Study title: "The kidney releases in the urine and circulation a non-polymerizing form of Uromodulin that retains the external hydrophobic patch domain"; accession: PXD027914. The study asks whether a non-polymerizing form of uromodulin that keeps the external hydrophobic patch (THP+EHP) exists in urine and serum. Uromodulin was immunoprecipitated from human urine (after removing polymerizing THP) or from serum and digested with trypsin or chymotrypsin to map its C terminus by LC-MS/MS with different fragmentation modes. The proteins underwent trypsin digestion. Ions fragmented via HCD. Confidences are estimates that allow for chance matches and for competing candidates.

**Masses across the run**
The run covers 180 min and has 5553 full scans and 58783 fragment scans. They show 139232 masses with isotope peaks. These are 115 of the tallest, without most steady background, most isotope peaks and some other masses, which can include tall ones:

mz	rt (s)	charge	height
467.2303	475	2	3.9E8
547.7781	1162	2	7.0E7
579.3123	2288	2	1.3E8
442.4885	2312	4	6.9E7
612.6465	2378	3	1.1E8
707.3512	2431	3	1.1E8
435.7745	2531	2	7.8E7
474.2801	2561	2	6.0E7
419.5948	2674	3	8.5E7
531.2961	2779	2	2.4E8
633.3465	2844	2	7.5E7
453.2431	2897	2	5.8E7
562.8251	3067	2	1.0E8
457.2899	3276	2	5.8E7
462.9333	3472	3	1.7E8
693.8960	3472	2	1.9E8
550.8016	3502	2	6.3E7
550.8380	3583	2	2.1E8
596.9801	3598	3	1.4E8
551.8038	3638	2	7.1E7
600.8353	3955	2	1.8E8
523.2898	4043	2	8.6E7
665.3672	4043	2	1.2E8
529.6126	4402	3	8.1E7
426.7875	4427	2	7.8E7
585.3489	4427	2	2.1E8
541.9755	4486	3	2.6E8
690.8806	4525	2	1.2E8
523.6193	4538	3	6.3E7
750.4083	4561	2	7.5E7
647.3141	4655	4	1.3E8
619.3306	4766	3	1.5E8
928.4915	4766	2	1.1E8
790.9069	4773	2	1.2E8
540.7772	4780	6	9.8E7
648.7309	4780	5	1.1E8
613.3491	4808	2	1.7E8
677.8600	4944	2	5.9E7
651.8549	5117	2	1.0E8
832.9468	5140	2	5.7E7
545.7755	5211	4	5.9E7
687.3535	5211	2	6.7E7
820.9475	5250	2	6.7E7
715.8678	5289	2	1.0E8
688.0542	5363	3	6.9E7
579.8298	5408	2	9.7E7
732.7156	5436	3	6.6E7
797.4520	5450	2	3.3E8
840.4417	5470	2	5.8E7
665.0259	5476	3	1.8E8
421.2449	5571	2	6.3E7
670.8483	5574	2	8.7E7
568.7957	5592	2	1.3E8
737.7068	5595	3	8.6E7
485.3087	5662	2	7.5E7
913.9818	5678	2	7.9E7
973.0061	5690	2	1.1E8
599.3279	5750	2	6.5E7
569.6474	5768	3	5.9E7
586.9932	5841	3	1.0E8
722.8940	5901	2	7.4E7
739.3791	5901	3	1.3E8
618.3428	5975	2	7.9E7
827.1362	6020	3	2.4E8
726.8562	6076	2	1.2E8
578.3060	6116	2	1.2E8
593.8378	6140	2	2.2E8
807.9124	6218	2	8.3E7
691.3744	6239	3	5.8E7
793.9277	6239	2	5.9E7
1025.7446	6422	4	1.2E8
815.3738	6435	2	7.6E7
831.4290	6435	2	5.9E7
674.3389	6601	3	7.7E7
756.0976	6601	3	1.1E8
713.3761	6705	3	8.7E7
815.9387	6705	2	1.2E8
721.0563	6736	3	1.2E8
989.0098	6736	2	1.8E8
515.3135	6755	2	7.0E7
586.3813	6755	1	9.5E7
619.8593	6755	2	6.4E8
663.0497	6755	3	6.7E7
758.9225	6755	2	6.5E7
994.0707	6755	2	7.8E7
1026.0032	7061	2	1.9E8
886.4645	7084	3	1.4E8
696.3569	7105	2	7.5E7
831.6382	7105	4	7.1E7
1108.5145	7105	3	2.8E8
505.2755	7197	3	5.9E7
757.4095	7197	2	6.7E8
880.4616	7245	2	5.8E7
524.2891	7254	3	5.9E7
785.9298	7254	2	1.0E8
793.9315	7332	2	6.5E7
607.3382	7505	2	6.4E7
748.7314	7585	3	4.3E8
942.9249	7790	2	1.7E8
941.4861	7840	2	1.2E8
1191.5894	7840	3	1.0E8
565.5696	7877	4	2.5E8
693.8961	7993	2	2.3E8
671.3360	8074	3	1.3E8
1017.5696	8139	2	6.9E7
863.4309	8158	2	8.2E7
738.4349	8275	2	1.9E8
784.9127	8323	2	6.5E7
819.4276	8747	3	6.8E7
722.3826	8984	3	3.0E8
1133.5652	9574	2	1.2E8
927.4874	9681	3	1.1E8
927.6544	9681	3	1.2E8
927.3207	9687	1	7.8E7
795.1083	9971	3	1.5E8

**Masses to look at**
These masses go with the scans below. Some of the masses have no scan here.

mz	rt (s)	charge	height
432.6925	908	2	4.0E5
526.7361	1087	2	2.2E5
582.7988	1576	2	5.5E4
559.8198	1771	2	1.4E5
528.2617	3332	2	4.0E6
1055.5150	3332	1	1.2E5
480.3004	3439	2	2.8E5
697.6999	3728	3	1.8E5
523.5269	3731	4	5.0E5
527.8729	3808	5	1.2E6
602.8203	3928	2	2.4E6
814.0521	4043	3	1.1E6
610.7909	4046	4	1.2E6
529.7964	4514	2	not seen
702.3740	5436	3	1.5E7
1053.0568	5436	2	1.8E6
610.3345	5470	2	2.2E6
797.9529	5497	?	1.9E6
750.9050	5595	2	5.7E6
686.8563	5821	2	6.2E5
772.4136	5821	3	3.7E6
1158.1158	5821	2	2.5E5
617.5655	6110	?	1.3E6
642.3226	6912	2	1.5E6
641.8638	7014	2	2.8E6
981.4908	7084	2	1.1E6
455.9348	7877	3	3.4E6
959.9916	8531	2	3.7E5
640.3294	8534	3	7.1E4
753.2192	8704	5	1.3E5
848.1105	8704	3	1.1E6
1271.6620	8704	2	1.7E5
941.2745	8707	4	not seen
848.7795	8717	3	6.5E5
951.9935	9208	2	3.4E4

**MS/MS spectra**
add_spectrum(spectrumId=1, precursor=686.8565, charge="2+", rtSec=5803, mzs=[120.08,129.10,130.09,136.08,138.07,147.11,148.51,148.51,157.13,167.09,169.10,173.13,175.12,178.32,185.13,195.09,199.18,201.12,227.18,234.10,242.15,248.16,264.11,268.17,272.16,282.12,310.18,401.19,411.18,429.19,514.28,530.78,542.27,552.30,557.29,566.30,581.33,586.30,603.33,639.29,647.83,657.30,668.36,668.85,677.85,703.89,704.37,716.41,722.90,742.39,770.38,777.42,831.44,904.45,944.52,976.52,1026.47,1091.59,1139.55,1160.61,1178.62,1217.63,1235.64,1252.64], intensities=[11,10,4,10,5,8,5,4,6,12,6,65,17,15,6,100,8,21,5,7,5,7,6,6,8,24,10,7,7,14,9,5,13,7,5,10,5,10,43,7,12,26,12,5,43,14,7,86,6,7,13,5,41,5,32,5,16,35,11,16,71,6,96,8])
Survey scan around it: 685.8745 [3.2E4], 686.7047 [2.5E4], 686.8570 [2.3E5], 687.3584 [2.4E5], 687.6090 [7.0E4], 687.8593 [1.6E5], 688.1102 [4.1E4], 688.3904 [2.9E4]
Matches:
#1 HGSFLDLPMSIR, near certain
Explained peaks:
120.08 F immonium
167.09 a(2)
175.12 y(1)
195.09 b(2)
264.11 b(3)-H2O
282.12 b(3)
401.19 a(4)
411.18 b(4)-H2O
429.19 b(4)
514.28 a(5)
542.27 b(5)
586.30 y(5)-NH3
603.33 y(5)
639.29 b(6)-H2O
657.30 b(6)
677.85 precursor-H2O²⁺
716.41 y(6)
742.39 a(7)
770.38 b(7)
831.44 y(7)
944.52 y(8)
1091.59 y(9)
1160.61 y(10)-H2O
1178.62 y(10)
1217.63 y(11)-H2O
1235.64 y(11)
Likely co-fragmented peptide: SLALLTHGQVSSHYLIGDDASGTIYK, charge 4, m/z 687.36; its peaks: y(1) 147.11, b(2) 201.12, b(3) 272.16, y(2) 310.18, y(5) 581.33, y(6) 668.36, y(10) 1026.47, y(11) 1139.55, y(12) 1252.64

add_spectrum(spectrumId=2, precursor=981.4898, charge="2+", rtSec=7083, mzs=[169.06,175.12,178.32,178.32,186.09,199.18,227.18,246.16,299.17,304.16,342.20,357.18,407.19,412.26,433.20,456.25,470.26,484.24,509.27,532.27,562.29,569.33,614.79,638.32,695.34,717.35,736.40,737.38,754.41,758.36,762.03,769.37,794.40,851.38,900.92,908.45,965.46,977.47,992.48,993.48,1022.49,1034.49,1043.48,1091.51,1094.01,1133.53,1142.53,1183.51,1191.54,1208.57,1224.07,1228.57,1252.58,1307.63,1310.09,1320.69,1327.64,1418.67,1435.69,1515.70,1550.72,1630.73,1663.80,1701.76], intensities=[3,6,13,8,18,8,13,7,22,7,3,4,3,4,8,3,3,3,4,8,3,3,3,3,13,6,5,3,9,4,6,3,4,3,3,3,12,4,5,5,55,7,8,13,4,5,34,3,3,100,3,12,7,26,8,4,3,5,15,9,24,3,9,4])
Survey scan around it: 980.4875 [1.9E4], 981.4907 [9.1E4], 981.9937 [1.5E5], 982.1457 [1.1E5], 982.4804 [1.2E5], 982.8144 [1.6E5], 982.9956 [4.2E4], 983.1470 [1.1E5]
Matches:
#1 GQLLDQVWGGNVYVEER, near certain
Explained peaks:
169.06 b(2)-NH3
175.12 y(1)
186.09 b(2)
199.18 int. LL-CO
227.18 int. LL
299.17 b(3)
304.16 y(2)
342.20 int. LLD
357.18 int. LDQ
412.26 b(4)
433.20 y(3)
456.25 int. LDQV
470.26 int. QLLD
509.27 b(5)-H2O
532.27 y(4)
638.32 b(6)-NH3
695.34 y(5)
736.40 b(7)-H2O
737.38 b(7)-NH3
754.41 b(7)
794.40 y(6)
908.45 y(7)
965.46 y(8)
1022.49 y(9)
1191.54 y(10)-NH3
1208.57 y(10)
1307.63 y(11)
1418.67 y(12)-NH3
1435.69 y(12)
1550.72 y(13)
1663.80 y(14)

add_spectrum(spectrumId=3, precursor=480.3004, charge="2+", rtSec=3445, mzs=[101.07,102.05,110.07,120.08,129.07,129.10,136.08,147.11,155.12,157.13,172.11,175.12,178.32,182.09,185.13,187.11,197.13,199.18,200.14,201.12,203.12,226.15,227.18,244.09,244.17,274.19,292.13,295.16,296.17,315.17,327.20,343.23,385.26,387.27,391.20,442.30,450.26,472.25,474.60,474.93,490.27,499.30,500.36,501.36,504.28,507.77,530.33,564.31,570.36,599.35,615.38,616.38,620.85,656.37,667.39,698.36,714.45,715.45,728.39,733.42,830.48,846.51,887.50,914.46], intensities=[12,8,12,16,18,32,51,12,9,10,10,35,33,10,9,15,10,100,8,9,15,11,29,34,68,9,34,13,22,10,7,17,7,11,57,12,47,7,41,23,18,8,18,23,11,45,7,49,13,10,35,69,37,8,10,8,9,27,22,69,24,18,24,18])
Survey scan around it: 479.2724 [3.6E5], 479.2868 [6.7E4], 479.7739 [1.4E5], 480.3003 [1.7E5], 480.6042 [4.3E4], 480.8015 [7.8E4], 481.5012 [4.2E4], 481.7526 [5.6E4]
Matches:
#1 LLYQVVPK, near certain
Explained peaks:
101.07 Q immonium
129.10 y(1)-H2O
136.08 Y immonium
147.11 y(1)
199.18 a(2)
226.15 y(2)-H2O
227.18 b(2)
244.17 y(2)
327.20 int. QVV
343.23 y(3)
391.20 int. YQV
442.30 y(4)
490.27 int. YQVV
504.28 int. LYQV
570.36 y(5)
599.35 b(5)-H2O
733.42 y(6)
846.51 y(7)

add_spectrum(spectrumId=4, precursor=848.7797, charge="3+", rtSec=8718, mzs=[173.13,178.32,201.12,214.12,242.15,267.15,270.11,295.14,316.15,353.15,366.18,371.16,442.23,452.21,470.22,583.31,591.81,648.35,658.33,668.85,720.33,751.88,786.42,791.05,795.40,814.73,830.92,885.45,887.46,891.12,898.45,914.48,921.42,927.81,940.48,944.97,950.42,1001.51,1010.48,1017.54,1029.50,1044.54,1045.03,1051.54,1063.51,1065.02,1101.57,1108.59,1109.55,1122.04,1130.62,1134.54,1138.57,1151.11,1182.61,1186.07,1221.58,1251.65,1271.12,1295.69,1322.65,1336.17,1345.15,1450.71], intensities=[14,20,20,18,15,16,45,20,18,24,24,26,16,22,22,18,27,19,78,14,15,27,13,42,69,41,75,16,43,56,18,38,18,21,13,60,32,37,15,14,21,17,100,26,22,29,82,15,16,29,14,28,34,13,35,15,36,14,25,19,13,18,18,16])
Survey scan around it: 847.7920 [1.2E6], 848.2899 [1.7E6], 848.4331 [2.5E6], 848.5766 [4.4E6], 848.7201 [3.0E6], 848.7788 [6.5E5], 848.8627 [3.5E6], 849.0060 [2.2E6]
Matches:
#1 IADRIEQNLELLAITETWDNGK picked at isotope +2, very likely
Explained peaks:
591.81 b(10)²⁺
648.35 b(11)²⁺
720.33 y(6)
940.48 b(8)
950.42 y(8)
1063.51 y(9)
1134.54 y(10)
1182.61 b(10)
1295.69 b(11)

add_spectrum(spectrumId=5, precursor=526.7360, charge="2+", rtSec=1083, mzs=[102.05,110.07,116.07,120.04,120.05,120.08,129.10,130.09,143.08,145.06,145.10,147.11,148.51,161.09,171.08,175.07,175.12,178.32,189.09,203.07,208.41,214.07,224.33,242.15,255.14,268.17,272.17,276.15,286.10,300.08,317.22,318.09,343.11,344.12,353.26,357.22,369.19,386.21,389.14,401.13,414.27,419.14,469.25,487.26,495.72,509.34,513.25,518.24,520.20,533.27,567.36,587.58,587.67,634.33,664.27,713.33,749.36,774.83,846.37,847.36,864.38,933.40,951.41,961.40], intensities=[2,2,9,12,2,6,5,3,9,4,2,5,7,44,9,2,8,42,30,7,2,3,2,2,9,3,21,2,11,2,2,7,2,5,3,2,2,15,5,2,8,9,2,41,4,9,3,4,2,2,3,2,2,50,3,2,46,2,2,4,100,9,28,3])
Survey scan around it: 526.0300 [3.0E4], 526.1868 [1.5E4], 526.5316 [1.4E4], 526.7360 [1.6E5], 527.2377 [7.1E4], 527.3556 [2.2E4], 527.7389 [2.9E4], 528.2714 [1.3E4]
Matches:
#1 TSDDFTNPR, near certain
Explained peaks:
120.08 F immonium
161.09 a(2)
171.08 b(2)-H2O
175.07 int. SD-CO
175.12 y(1)
189.09 b(2)
203.07 int. SD
255.14 y(2)-NH3
272.17 y(2)
286.10 b(3)-H2O
300.08 int. SDD-H2O
318.09 int. SDD
369.19 y(3)-NH3
386.21 y(3)
401.13 b(4)-H2O
419.14 b(4)
469.25 y(4)-H2O
487.26 y(4)
634.33 y(5)
749.36 y(6)
846.37 y(7)-H2O
847.36 y(7)-NH3
864.38 y(7)
933.40 y(8)-H2O
951.41 y(8)

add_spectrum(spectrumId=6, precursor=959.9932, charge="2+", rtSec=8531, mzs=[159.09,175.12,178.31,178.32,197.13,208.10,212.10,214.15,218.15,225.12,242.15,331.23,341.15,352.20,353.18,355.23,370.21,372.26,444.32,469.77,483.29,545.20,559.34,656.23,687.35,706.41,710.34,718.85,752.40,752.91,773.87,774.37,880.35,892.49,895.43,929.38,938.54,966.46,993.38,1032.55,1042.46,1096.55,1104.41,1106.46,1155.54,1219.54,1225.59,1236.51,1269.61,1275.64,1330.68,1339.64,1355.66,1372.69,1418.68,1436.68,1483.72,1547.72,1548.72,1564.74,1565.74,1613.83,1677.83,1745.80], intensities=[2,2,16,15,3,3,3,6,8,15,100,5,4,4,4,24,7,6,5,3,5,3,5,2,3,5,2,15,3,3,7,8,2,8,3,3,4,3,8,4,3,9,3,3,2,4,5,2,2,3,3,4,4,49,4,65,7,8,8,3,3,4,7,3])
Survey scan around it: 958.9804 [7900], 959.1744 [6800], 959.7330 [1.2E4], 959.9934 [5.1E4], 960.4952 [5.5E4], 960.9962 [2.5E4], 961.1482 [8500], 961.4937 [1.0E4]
Matches:
#1 IQIQPNEGM(ox)WFDLLAK, near certain
Explained peaks:
159.09 W immonium
212.10 int. PN
214.15 a(2)
218.15 y(2)
225.12 b(2)-NH3
242.15 b(2)
331.23 y(3)
341.15 int. PNE
355.23 b(3)
370.21 int. QIQ
444.32 y(4)
483.29 b(4)
545.20 int. PNEGM(ox)
559.34 y(5)
706.41 y(6)
710.34 y(12)-NH3²⁺
718.85 y(12)²⁺
773.87 y(13)-H2O²⁺
774.37 y(13)-H2O²⁺+i
892.49 y(7)
1032.55 y(9)-CH4SO
1096.55 y(9)
1225.59 y(10)
1275.64 y(11)-CH4SO
1339.64 y(11)
1372.69 y(12)-CH4SO
1418.68 y(12)-H2O
1436.68 y(12)
1547.72 y(13)-NH3
1548.72 y(13)-NH3+i
1564.74 y(13)
1565.74 y(13)+i
1613.83 y(14)-CH4SO
1677.83 y(14)

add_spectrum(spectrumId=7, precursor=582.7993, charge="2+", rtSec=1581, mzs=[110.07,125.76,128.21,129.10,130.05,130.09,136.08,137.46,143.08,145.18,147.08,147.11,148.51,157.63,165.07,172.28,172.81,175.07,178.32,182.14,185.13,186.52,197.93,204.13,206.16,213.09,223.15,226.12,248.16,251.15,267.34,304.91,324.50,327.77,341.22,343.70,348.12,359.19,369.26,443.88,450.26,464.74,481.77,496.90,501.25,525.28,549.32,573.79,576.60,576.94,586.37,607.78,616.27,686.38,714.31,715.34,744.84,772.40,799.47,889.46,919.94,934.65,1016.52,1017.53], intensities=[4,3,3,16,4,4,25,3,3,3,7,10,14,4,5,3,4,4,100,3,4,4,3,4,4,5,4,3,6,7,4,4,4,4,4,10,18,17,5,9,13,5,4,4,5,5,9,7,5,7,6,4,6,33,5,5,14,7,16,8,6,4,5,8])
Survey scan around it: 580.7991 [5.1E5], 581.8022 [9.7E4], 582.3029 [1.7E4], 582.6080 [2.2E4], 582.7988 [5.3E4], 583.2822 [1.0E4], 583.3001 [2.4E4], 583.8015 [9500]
Matches:
#1 DSYIHVTTTK, near certain
Explained peaks:
110.07 H immonium
129.10 y(1)-H2O
130.09 y(1)-NH3
136.08 Y immonium
147.11 y(1)
175.07 a(2)
248.16 y(2)
343.70 y(6)²⁺
348.12 b(3)-H2O
450.26 y(4)
481.77 y(8)²⁺
501.25 int. SYIH
525.28 y(9)²⁺
549.32 y(5)
573.79 precursor-H2O²⁺
616.27 b(5)
686.38 y(6)
715.34 b(6)
799.47 y(7)

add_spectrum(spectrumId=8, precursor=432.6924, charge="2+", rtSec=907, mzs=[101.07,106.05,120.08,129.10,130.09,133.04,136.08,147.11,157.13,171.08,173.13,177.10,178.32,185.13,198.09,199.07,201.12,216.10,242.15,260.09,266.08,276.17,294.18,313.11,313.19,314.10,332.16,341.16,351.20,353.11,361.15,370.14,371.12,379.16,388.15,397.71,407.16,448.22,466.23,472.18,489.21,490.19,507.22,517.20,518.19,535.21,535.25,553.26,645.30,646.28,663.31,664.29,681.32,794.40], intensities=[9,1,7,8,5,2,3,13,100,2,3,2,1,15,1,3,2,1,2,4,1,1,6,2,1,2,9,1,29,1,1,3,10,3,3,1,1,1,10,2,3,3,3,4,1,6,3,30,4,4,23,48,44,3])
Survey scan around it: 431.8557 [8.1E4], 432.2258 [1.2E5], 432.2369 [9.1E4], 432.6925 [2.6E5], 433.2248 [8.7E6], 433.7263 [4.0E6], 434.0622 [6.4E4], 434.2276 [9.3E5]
Matches: unknown
Several fragments fit a peptide of similar m/z: AIQSDGFK, charge 2, m/z 433.22; its peaks: y(1) 147.11, b(2) 185.13, y(2) 294.18, b(3) 313.19, y(3) 351.20, y(4) 466.23, y(5) 553.26, y(6) 681.32, y(7) 794.40

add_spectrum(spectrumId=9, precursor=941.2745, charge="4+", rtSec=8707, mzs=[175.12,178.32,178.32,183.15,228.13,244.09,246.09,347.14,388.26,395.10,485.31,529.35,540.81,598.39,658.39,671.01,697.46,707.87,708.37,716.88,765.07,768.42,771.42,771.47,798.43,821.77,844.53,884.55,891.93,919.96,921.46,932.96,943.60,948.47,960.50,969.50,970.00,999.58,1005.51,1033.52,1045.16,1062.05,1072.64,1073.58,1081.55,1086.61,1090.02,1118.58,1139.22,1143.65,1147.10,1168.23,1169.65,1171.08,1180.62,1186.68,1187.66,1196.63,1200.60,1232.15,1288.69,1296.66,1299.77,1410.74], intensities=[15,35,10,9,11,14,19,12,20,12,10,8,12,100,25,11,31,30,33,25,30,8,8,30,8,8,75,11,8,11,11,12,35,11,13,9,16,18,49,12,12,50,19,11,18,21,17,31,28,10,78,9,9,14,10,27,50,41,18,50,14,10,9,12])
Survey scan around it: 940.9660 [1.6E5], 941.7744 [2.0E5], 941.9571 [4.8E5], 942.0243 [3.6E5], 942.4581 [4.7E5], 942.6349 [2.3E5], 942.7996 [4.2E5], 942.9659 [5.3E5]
Matches:
#1 VKPIYHSTYTGRPPDEPAILGVALNEVFVPILQK, very likely
Explained peaks:
228.13 int. LN
244.09 int. NE
388.26 y(3)
598.39 y(5)
697.46 y(6)
708.37 b(19)³⁺
765.07 b(21)³⁺
821.77 b(23)³⁺
844.53 y(7)
921.46 b(16)²⁺
943.60 y(8)
1005.51 b(18)²⁺
1062.05 b(19)²⁺
1072.64 y(9)
1118.58 b(20)²⁺
1147.10 b(21)²⁺
1169.65 y(10)-NH3
1186.68 y(10)
1196.63 b(22)²⁺
1232.15 b(23)²⁺
1288.69 b(24)²⁺
1299.77 y(11)

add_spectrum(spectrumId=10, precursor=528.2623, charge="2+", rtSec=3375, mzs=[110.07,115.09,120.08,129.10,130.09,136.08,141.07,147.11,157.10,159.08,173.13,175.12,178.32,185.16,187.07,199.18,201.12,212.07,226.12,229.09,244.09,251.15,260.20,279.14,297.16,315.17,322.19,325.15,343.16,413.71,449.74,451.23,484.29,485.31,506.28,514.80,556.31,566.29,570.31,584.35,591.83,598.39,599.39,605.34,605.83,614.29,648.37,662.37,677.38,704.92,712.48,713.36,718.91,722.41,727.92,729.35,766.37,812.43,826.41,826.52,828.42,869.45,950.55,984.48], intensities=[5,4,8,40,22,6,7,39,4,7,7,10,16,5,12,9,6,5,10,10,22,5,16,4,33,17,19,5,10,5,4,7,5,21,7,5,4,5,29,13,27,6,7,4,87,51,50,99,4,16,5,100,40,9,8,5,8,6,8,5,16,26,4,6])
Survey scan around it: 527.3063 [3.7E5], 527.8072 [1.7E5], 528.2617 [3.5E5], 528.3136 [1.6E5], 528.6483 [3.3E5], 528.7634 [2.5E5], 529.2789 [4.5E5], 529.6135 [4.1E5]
Matches:
#1 ADGVVYEFR, near certain
Explained peaks:
120.08 F immonium
136.08 Y immonium
159.08 a(2)
175.12 y(1)
187.07 b(2)
244.09 b(3)
315.17 a(4)
322.19 y(2)
325.15 b(4)-H2O
343.16 b(4)
451.23 y(3)
614.29 y(4)
713.36 y(5)
812.43 y(6)
869.45 y(7)
984.48 y(8)

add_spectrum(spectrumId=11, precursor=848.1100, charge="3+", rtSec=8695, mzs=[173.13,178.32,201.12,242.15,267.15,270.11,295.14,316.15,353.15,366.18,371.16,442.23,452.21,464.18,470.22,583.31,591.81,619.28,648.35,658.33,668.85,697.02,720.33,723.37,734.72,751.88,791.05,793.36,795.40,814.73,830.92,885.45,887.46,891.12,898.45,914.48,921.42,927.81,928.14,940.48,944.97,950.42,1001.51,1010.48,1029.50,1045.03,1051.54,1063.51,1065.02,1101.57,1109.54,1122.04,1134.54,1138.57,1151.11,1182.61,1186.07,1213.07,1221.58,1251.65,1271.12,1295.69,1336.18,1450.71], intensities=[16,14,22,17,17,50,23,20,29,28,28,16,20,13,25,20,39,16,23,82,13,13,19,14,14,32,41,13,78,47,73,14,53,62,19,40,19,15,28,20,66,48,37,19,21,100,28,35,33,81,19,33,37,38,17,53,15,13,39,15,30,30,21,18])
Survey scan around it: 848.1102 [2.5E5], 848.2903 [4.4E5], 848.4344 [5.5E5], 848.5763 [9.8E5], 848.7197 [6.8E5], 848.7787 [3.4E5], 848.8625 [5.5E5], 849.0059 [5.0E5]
Matches:
#1 IADRIEQNLELLAITETWDNGK, very likely
Explained peaks:
591.81 b(10)²⁺
619.28 y(5)
648.35 b(11)²⁺
720.33 y(6)
940.48 b(8)
950.42 y(8)
1063.51 y(9)
1134.54 y(10)
1182.61 b(10)
1295.69 b(11)

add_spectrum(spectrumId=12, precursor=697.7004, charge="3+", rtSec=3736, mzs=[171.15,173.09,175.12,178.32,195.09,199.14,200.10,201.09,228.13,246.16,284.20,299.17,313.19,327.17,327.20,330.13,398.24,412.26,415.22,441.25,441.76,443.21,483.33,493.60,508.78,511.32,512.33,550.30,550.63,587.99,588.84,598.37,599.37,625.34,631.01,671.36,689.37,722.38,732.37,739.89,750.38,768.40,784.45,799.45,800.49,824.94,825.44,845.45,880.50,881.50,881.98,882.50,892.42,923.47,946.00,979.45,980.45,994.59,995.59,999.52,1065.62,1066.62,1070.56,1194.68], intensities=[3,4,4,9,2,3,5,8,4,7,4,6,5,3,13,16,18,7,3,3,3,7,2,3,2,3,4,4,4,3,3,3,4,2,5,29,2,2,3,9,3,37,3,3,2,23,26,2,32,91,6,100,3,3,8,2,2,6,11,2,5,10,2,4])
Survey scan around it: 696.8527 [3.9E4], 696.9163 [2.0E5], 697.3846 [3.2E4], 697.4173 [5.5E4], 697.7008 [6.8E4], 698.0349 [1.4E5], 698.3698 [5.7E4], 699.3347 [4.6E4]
Matches:
#1 AEEILGHPVEVISGREEAR, near certain
Explained peaks:
173.09 a(2)
175.12 y(1)
195.09 int. GH
201.09 b(2)
246.16 y(2)
284.20 int. ILG
330.13 b(3)
415.22 a(4)
443.21 b(4)
508.78 y(9)²⁺
587.99 y(16)³⁺
631.01 y(17)³⁺
671.36 y(12)²⁺
722.38 a(7)
732.37 b(7)-H2O
739.89 y(13)²⁺
750.38 b(7)
768.40 y(14)²⁺
824.94 y(15)²⁺
825.44 y(15)²⁺+i
923.47 b(17)²⁺
946.00 y(17)²⁺
999.52 y(9)-NH3

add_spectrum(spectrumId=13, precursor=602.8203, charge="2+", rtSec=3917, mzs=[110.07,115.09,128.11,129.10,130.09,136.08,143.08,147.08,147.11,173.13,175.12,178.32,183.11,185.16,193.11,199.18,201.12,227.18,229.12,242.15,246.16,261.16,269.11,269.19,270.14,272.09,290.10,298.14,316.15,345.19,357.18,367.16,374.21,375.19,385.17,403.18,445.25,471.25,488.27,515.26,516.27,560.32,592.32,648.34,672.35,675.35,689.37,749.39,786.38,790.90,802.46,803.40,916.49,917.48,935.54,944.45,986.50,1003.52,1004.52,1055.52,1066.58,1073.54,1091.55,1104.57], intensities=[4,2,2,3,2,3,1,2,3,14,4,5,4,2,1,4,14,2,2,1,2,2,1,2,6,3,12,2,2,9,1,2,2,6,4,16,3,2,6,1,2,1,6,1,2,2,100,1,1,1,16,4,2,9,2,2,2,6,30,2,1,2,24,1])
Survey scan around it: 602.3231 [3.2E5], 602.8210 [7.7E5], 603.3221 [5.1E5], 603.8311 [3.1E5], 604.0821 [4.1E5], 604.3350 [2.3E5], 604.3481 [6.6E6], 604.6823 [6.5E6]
Matches: no reliable match

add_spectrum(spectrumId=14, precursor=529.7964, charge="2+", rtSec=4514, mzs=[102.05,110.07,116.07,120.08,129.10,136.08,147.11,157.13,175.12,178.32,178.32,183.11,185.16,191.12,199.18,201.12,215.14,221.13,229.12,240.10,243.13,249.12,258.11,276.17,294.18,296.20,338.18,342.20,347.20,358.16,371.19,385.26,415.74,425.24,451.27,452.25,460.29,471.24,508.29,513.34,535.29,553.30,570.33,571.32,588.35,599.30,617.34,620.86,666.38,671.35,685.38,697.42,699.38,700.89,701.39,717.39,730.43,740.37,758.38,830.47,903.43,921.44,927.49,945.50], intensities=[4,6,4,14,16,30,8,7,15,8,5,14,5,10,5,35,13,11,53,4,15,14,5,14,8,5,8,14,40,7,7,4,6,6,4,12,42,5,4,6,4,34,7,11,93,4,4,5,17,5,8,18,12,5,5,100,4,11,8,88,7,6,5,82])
Matches:
#1 LDLEQLATR, near certain
Explained peaks:
102.05 E immonium
175.12 y(1)
201.12 a(2)
215.14 int. LE-CO
229.12 b(2)
240.10 int. EQ-H2O
243.13 int. LE
258.11 int. EQ
276.17 y(2)
342.20 b(3)
347.20 y(3)
358.16 int. DLE
371.19 int. LEQ
415.74 y(7)²⁺
460.29 y(4)
471.24 b(4)
570.33 y(5)-H2O
571.32 y(5)-NH3
588.35 y(5)
599.30 b(5)
699.38 y(6)-H2O
717.39 y(6)
830.47 y(7)
927.49 y(8)-H2O
945.50 y(8)
Likely co-fragmented peptide: ISHLGYSYITGTFK, charge 3, m/z 529.61; its peaks: y(1) 147.11, y(2) 294.18, b(3) 338.18, b(4) 451.27, y(4) 452.25, b(5) 508.29, y(5) 553.30, y(6) 666.38, b(6) 671.35, b(7) 758.38, b(8) 921.44

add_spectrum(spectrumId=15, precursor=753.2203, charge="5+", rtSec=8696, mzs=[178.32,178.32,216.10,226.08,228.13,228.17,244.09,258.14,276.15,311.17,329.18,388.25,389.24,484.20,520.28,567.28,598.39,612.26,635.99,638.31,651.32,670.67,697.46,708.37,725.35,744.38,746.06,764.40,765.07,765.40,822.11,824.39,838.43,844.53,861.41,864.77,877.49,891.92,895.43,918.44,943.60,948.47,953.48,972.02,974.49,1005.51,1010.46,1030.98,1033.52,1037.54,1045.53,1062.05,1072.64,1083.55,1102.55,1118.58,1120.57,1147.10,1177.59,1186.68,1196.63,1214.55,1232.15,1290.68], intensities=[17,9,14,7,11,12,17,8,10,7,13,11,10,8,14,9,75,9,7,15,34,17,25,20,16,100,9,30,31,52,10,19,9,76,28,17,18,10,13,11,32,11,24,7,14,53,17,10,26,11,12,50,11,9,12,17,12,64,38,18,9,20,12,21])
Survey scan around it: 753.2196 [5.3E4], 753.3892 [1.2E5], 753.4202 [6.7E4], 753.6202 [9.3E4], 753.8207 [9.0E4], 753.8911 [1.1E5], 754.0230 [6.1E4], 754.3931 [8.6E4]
Same neutral mass as scan 9, at another charge and at about the same time. The peaks in common include that scan's b(23)²⁺, y(3), y(5), y(6), y(7), y(8), y(9) and y(10).
Matches:
#1 VKPIYHSTYTGRPPDEPAILGVALNEVFVPILQK, very likely
Explained peaks:
226.08 int. NE-H2O
228.13 int. LN
228.17 b(2)
244.09 int. NE
258.14 y(2)-NH3
388.25 y(3)
598.39 y(5)
670.67 b(18)³⁺
697.46 y(6)
708.37 b(19)³⁺
746.06 b(20)³⁺
765.07 b(21)³⁺
765.40 b(21)³⁺+i
844.53 y(7)
943.60 y(8)
1005.51 b(18)²⁺
1062.05 b(19)²⁺
1072.64 y(9)
1118.58 b(20)²⁺
1147.10 b(21)²⁺
1186.68 y(10)
1196.63 b(22)²⁺
1232.15 b(23)²⁺
Likely co-fragmented peptide: QSLGDQLIMMLEK, charge 2, m/z 753.39; its peaks: b(2) 216.10, y(2) 276.15, b(3) 329.18, y(3) 389.24, y(4) 520.28, y(5) 651.32, y(6) 764.40, y(7) 877.49, y(9) 1120.57, y(10) 1177.59, y(11) 1290.68

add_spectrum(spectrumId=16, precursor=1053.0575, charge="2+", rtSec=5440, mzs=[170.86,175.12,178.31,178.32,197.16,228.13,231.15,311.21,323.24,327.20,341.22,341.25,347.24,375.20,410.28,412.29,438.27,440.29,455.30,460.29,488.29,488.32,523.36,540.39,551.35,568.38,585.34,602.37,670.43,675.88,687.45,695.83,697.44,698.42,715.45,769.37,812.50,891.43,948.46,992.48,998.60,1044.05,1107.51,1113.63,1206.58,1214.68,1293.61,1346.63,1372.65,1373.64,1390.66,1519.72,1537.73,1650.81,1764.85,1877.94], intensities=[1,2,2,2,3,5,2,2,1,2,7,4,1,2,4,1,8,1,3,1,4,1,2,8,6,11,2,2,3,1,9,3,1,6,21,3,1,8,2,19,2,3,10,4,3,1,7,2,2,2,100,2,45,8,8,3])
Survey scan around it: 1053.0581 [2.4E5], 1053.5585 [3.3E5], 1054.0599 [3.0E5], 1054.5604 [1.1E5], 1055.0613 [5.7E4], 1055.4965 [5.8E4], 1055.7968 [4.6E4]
Matches:
#1 KVLNIFPSVDTPTC(cam)ATSVR, near certain
Explained peaks:
175.12 y(1)
228.13 int. LN
323.24 b(3)-H2O
327.20 int. VLN
341.22 int. LNI
341.25 b(3)
375.20 int. NIF
438.27 b(4)-NH3
440.29 int. VLNI
455.30 b(4)
488.29 int. LNIF
540.39 a(5)
551.35 b(5)-NH3
568.38 b(5)
687.45 a(6)
695.83 y(13)²⁺
697.44 b(6)-H2O
698.42 b(6)-NH3
715.45 b(6)
769.37 y(14)²⁺
812.50 b(7)
891.43 y(8)
992.48 y(9)
998.60 b(9)
1044.05 precursor-H2O²⁺
1107.51 y(10)
1113.63 b(10)
1206.58 y(11)
1214.68 b(11)
1293.61 y(12)
1372.65 y(13)-H2O
1373.64 y(13)-NH3
1390.66 y(13)
1519.72 y(14)-H2O
1537.73 y(14)
1650.81 y(15)
1764.85 y(16)
1877.94 y(17)

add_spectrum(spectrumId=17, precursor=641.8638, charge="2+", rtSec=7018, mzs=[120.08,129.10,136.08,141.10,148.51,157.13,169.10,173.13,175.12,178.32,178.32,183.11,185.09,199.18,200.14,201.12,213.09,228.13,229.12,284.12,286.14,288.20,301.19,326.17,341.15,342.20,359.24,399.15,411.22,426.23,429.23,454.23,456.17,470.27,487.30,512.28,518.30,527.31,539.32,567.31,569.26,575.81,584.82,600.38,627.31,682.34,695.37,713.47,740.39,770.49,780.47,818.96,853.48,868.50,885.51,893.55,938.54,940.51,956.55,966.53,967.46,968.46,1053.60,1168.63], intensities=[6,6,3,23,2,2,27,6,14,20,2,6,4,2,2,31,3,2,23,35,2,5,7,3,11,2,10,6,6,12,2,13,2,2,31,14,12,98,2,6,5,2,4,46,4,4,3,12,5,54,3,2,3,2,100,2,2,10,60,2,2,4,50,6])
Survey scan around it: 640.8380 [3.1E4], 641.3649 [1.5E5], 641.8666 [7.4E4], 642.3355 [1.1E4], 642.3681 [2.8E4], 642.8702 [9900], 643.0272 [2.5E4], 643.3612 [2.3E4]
Matches:
#1 IDPADGLIQALR picked at isotope +1, near certain
Explained peaks:
141.10 int. PA-CO
169.10 int. PA
175.12 y(1)
185.09 int. DP-CO
201.12 a(2)
213.09 int. DP
229.12 b(2)
284.12 int. DPA
286.14 int. DGL
288.20 y(2)
326.17 b(3)
341.15 int. PADG
359.24 y(3)
399.15 int. DPAD
454.23 int. PADGL
470.27 y(4)-NH3
487.30 y(4)
518.30 y(10)-H2O²⁺
527.31 y(10)²⁺
567.31 int. PADGLI
569.26 b(6)
575.81 y(11)-H2O²⁺
584.82 y(11)²⁺
600.38 y(5)
682.34 b(7)
713.47 y(6)
770.49 y(7)
885.51 y(8)
938.54 y(9)-H2O
956.55 y(9)
1053.60 y(10)
1168.63 y(11)

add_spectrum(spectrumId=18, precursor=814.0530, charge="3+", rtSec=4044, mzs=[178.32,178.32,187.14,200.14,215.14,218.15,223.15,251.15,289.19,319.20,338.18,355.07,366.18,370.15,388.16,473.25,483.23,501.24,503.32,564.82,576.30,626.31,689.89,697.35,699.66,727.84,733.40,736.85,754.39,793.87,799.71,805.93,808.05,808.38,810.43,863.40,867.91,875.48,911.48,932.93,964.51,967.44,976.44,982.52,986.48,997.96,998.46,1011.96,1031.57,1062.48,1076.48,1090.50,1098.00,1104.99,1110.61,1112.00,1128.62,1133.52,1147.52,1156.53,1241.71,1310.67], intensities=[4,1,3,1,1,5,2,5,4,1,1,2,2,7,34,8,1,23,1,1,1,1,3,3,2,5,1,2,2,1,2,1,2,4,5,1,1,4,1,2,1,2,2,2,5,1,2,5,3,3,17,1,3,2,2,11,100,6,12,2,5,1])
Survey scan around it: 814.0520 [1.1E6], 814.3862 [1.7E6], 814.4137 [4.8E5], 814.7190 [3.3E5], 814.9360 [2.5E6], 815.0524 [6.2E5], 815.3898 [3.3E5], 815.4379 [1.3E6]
Matches:
#1 TLEEIERDTNRDNFMSAEAAK, near certain
Explained peaks:
187.14 a(2)
200.14 y(2)-H2O
215.14 b(2)
218.15 y(2)
289.19 y(3)
576.30 y(6)
699.66 y(18)³⁺
727.84 y(13)²⁺
736.85 b(12)²⁺
793.87 b(13)²⁺
808.05 precursor-H2O³⁺
808.38 precursor-NH3³⁺
863.40 y(15)²⁺
932.93 b(15)²⁺
967.44 b(16)-H2O²⁺
976.44 b(16)²⁺
986.48 b(8)
1011.96 b(17)²⁺
1076.48 b(18)²⁺
1104.99 y(19)-NH3²⁺
1112.00 b(19)²⁺
1147.52 b(20)²⁺
Likely co-fragmented peptide: YSHIPGVGSVEAITAK, charge 2, m/z 814.94; its peaks: y(3) 319.20, b(3) 388.16, b(4) 501.24, y(5) 503.32, b(7) 754.39, y(9) 875.48, y(11) 1031.57, y(12) 1128.62, y(13) 1241.71, b(13) 1310.67

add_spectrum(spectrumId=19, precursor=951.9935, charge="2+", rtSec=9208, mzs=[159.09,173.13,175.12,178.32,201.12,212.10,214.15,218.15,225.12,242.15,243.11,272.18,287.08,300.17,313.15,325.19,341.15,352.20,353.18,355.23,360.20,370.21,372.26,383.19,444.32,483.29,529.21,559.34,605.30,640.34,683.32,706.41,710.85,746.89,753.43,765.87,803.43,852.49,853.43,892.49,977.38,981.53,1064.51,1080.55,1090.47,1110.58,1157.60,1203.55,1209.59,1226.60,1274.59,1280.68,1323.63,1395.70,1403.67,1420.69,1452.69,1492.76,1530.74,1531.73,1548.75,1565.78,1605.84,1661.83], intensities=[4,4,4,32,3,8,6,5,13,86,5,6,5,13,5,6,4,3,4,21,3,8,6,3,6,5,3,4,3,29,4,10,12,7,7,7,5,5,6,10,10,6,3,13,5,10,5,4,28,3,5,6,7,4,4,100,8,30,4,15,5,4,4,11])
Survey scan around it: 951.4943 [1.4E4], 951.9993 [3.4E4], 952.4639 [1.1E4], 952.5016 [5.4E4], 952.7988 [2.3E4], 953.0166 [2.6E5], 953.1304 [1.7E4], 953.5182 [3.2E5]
Against scan 6, this peptide measures about 16.00 Da lighter. Shared peaks include that scan's b(2), b(3), b(4), y(2), y(4), y(5), y(6) and y(7). Shifted by that mass, divided by the ion's charge: scan 6's y(9) to 1080.55, y(10) to 1209.59, y(11) to 1323.63, y(12) to 1420.69, y(12)²⁺ to 710.85.
Matches:
#1 IQIQPNEGMWFDLLAK, near certain
Explained peaks:
159.09 W immonium
201.12 y(2)-NH3
212.10 int. PN
214.15 a(2)
218.15 y(2)
225.12 b(2)-NH3
242.15 b(2)
341.15 int. PNE
355.23 b(3)
370.21 int. QIQ
444.32 y(4)
483.29 b(4)
529.21 int. PNEGM
559.34 y(5)
605.30 y(10)²⁺
706.41 y(6)
710.85 y(12)²⁺
765.87 y(13)-H2O²⁺
892.49 y(7)
1080.55 y(9)
1209.59 y(10)
1323.63 y(11)
1403.67 y(12)-NH3
1420.69 y(12)
1530.74 y(13)-H2O
1531.73 y(13)-NH3
1548.75 y(13)
1661.83 y(14)

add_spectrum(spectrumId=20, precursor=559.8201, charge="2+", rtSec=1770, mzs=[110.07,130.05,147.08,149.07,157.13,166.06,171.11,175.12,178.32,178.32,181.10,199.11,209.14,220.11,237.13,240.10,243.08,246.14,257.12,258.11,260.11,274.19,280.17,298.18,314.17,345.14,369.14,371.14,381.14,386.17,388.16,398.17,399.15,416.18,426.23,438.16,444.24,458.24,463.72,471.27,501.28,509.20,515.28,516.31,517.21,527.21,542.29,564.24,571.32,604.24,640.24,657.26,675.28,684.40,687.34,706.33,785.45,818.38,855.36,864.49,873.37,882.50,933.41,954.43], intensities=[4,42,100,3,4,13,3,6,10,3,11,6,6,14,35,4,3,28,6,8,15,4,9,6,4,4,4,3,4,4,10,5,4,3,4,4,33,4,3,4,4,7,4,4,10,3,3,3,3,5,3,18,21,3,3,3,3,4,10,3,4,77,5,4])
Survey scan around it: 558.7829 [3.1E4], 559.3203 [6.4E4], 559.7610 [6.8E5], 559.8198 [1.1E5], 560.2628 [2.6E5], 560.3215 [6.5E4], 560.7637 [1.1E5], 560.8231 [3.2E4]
Matches:
#1 VHPTLIPADR, near certain
Explained peaks:
110.07 H immonium
175.12 y(1)
209.14 a(2)
237.13 b(2)
458.24 y(4)
501.28 y(9)-H2O²⁺
571.32 y(5)
684.40 y(6)
785.45 y(7)
864.49 y(8)-H2O
882.50 y(8)

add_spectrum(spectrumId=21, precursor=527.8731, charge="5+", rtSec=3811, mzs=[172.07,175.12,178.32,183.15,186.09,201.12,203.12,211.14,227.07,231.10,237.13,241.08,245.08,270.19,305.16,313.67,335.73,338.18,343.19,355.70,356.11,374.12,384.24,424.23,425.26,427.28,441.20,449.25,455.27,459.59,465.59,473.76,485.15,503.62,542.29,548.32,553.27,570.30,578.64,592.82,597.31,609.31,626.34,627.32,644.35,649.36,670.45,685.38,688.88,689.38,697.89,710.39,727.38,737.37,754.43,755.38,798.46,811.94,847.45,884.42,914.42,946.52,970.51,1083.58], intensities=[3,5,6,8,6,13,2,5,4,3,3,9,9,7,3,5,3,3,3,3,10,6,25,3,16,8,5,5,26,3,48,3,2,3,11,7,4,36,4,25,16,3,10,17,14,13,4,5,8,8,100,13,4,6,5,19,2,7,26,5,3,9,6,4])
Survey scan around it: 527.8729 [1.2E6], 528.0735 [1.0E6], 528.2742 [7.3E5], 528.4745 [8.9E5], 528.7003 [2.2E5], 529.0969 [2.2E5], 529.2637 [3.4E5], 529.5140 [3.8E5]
Matches:
#1 RINADGQEEDIPLTHVHLGDHLR, near certain
Explained peaks:
175.12 y(1)
183.15 int. IP-CO
186.09 int. NA
211.14 int. IP
227.07 int. ED-H2O
237.13 int. HV
245.08 int. ED
270.19 b(2)
305.16 b(6)-H2O²⁺
338.18 int. THV
355.70 y(6)²⁺
356.11 int. EED-H2O
374.12 int. EED
384.24 b(3)
424.23 y(7)²⁺
425.26 y(3)
427.28 a(4)
449.25 int. PLTH
455.27 b(4)
465.59 y(12)³⁺
473.76 y(8)²⁺
542.29 y(9)²⁺
548.32 int. PLTHV
553.27 b(5)-NH3
570.30 b(5)
592.82 y(10)²⁺
597.31 y(5)
609.31 b(6)-H2O
627.32 b(6)
649.36 y(11)²⁺
685.38 int. PLTHVH
688.88 y(12)-H2O²⁺
689.38 y(12)-H2O²⁺+i
697.89 y(12)²⁺
710.39 y(6)
727.38 a(7)
737.37 b(7)-H2O
754.43 y(13)²⁺
755.38 b(7)
811.94 y(14)²⁺
847.45 y(7)
884.42 b(8)
946.52 y(8)
1083.58 y(9)

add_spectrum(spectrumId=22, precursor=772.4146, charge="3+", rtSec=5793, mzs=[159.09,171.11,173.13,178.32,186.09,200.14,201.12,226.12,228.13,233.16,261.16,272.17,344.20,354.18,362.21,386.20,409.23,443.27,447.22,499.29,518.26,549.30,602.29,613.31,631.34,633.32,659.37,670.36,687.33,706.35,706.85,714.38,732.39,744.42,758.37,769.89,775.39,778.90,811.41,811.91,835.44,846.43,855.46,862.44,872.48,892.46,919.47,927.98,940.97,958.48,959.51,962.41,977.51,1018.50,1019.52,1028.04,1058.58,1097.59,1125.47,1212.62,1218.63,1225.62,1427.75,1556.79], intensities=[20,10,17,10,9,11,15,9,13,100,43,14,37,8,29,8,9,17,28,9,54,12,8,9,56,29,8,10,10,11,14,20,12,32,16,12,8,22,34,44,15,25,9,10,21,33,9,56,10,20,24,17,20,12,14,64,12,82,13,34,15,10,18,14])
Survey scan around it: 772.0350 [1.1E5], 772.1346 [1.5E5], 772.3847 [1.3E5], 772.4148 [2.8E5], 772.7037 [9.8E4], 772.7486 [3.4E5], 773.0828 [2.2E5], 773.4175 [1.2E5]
Matches:
#1 FITVANIESKDPQQIIAGNEK, near certain
Explained peaks:
171.11 int. VA
173.13 int. TV-CO
186.09 int. AN
200.14 int. NI-CO
201.12 int. TV
226.12 int. PQ
228.13 int. NI
233.16 a(2)
261.16 b(2)
344.20 b(3)-H2O
354.18 int. PQQ
362.21 b(3)
386.20 int. TVAN
443.27 b(4)-H2O
447.22 y(4)
518.26 y(5)
549.30 y(10)²⁺
631.34 y(6)
714.38 y(13)²⁺
744.42 y(7)
769.89 y(14)-H2O²⁺
778.90 y(14)²⁺
835.44 y(15)²⁺
855.46 y(8)-NH3
872.48 y(8)
892.46 y(16)²⁺
919.47 y(17)-NH3²⁺
927.98 y(17)²⁺
958.48 b(9)-NH3
977.51 y(18)²⁺
1019.52 y(19)-NH3²⁺
1028.04 y(19)²⁺
1097.59 y(10)
1212.62 y(11)
1218.63 b(11)
1427.75 y(13)
1556.79 y(14)

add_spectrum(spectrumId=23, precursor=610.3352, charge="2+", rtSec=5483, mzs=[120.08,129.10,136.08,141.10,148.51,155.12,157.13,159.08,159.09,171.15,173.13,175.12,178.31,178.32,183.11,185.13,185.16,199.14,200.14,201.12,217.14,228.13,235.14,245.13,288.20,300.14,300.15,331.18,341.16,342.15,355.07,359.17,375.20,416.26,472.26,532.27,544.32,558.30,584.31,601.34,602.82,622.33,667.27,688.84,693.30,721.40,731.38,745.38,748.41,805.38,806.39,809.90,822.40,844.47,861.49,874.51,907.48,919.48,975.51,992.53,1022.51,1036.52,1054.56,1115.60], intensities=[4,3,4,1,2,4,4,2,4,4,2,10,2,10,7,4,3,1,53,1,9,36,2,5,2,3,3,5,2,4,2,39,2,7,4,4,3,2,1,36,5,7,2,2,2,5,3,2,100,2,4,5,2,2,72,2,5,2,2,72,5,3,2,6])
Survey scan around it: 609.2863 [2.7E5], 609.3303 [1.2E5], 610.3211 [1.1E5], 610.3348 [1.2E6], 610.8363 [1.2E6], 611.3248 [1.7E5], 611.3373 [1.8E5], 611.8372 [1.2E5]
Matches:
#1 NLMIFGQGAIR, near certain
Explained peaks:
120.08 F immonium
157.13 int. AI-CO
175.12 y(1)
185.13 int. AI
200.14 a(2)
217.14 int. LM-CO
228.13 b(2)
245.13 int. LM
288.20 y(2)
331.18 a(3)
341.16 b(3)-H2O
342.15 b(3)-NH3
359.17 b(3)
416.26 y(4)
472.26 b(4)
544.32 y(5)
584.31 y(6)-NH3
601.34 y(6)
731.38 y(7)-NH3
748.41 y(7)
844.47 y(8)-NH3
861.49 y(8)
975.51 y(9)-NH3
992.53 y(9)

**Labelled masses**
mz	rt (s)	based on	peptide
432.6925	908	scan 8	unknown
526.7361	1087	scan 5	TSDDFTNPR
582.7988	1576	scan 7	DSYIHVTTTK
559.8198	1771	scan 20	VHPTLIPADR
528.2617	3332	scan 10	ADGVVYEFR
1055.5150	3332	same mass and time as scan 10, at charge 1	ADGVVYEFR
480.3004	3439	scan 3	LLYQVVPK
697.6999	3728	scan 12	AEEILGHPVEVISGREEAR
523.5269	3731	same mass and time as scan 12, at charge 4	AEEILGHPVEVISGREEAR
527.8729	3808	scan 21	RINADGQEEDIPLTHVHLGDHLR
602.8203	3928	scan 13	unknown
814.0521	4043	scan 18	TLEEIERDTNRDNFMSAEAAK
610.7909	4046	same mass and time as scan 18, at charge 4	TLEEIERDTNRDNFMSAEAAK
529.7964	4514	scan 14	LDLEQLATR
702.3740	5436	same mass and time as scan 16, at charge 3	KVLNIFPSVDTPTC(cam)ATSVR
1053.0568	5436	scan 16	KVLNIFPSVDTPTC(cam)ATSVR
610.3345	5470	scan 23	NLMIFGQGAIR
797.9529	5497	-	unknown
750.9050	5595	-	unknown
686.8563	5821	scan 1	HGSFLDLPMSIR
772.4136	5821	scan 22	FITVANIESKDPQQIIAGNEK
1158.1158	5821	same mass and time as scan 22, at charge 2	FITVANIESKDPQQIIAGNEK
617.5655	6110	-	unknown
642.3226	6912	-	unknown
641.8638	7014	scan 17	IDPADGLIQALR picked at isotope +1
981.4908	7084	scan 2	GQLLDQVWGGNVYVEER
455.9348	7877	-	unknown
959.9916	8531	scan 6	IQIQPNEGM(ox)WFDLLAK
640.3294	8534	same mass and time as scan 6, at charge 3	IQIQPNEGM(ox)WFDLLAK
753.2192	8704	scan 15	VKPIYHSTYTGRPPDEPAILGVALNEVFVPILQK
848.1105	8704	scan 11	IADRIEQNLELLAITETWDNGK
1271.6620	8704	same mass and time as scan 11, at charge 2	IADRIEQNLELLAITETWDNGK
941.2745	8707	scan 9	VKPIYHSTYTGRPPDEPAILGVALNEVFVPILQK
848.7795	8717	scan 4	IADRIEQNLELLAITETWDNGK picked at isotope +2
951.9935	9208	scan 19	IQIQPNEGMWFDLLAK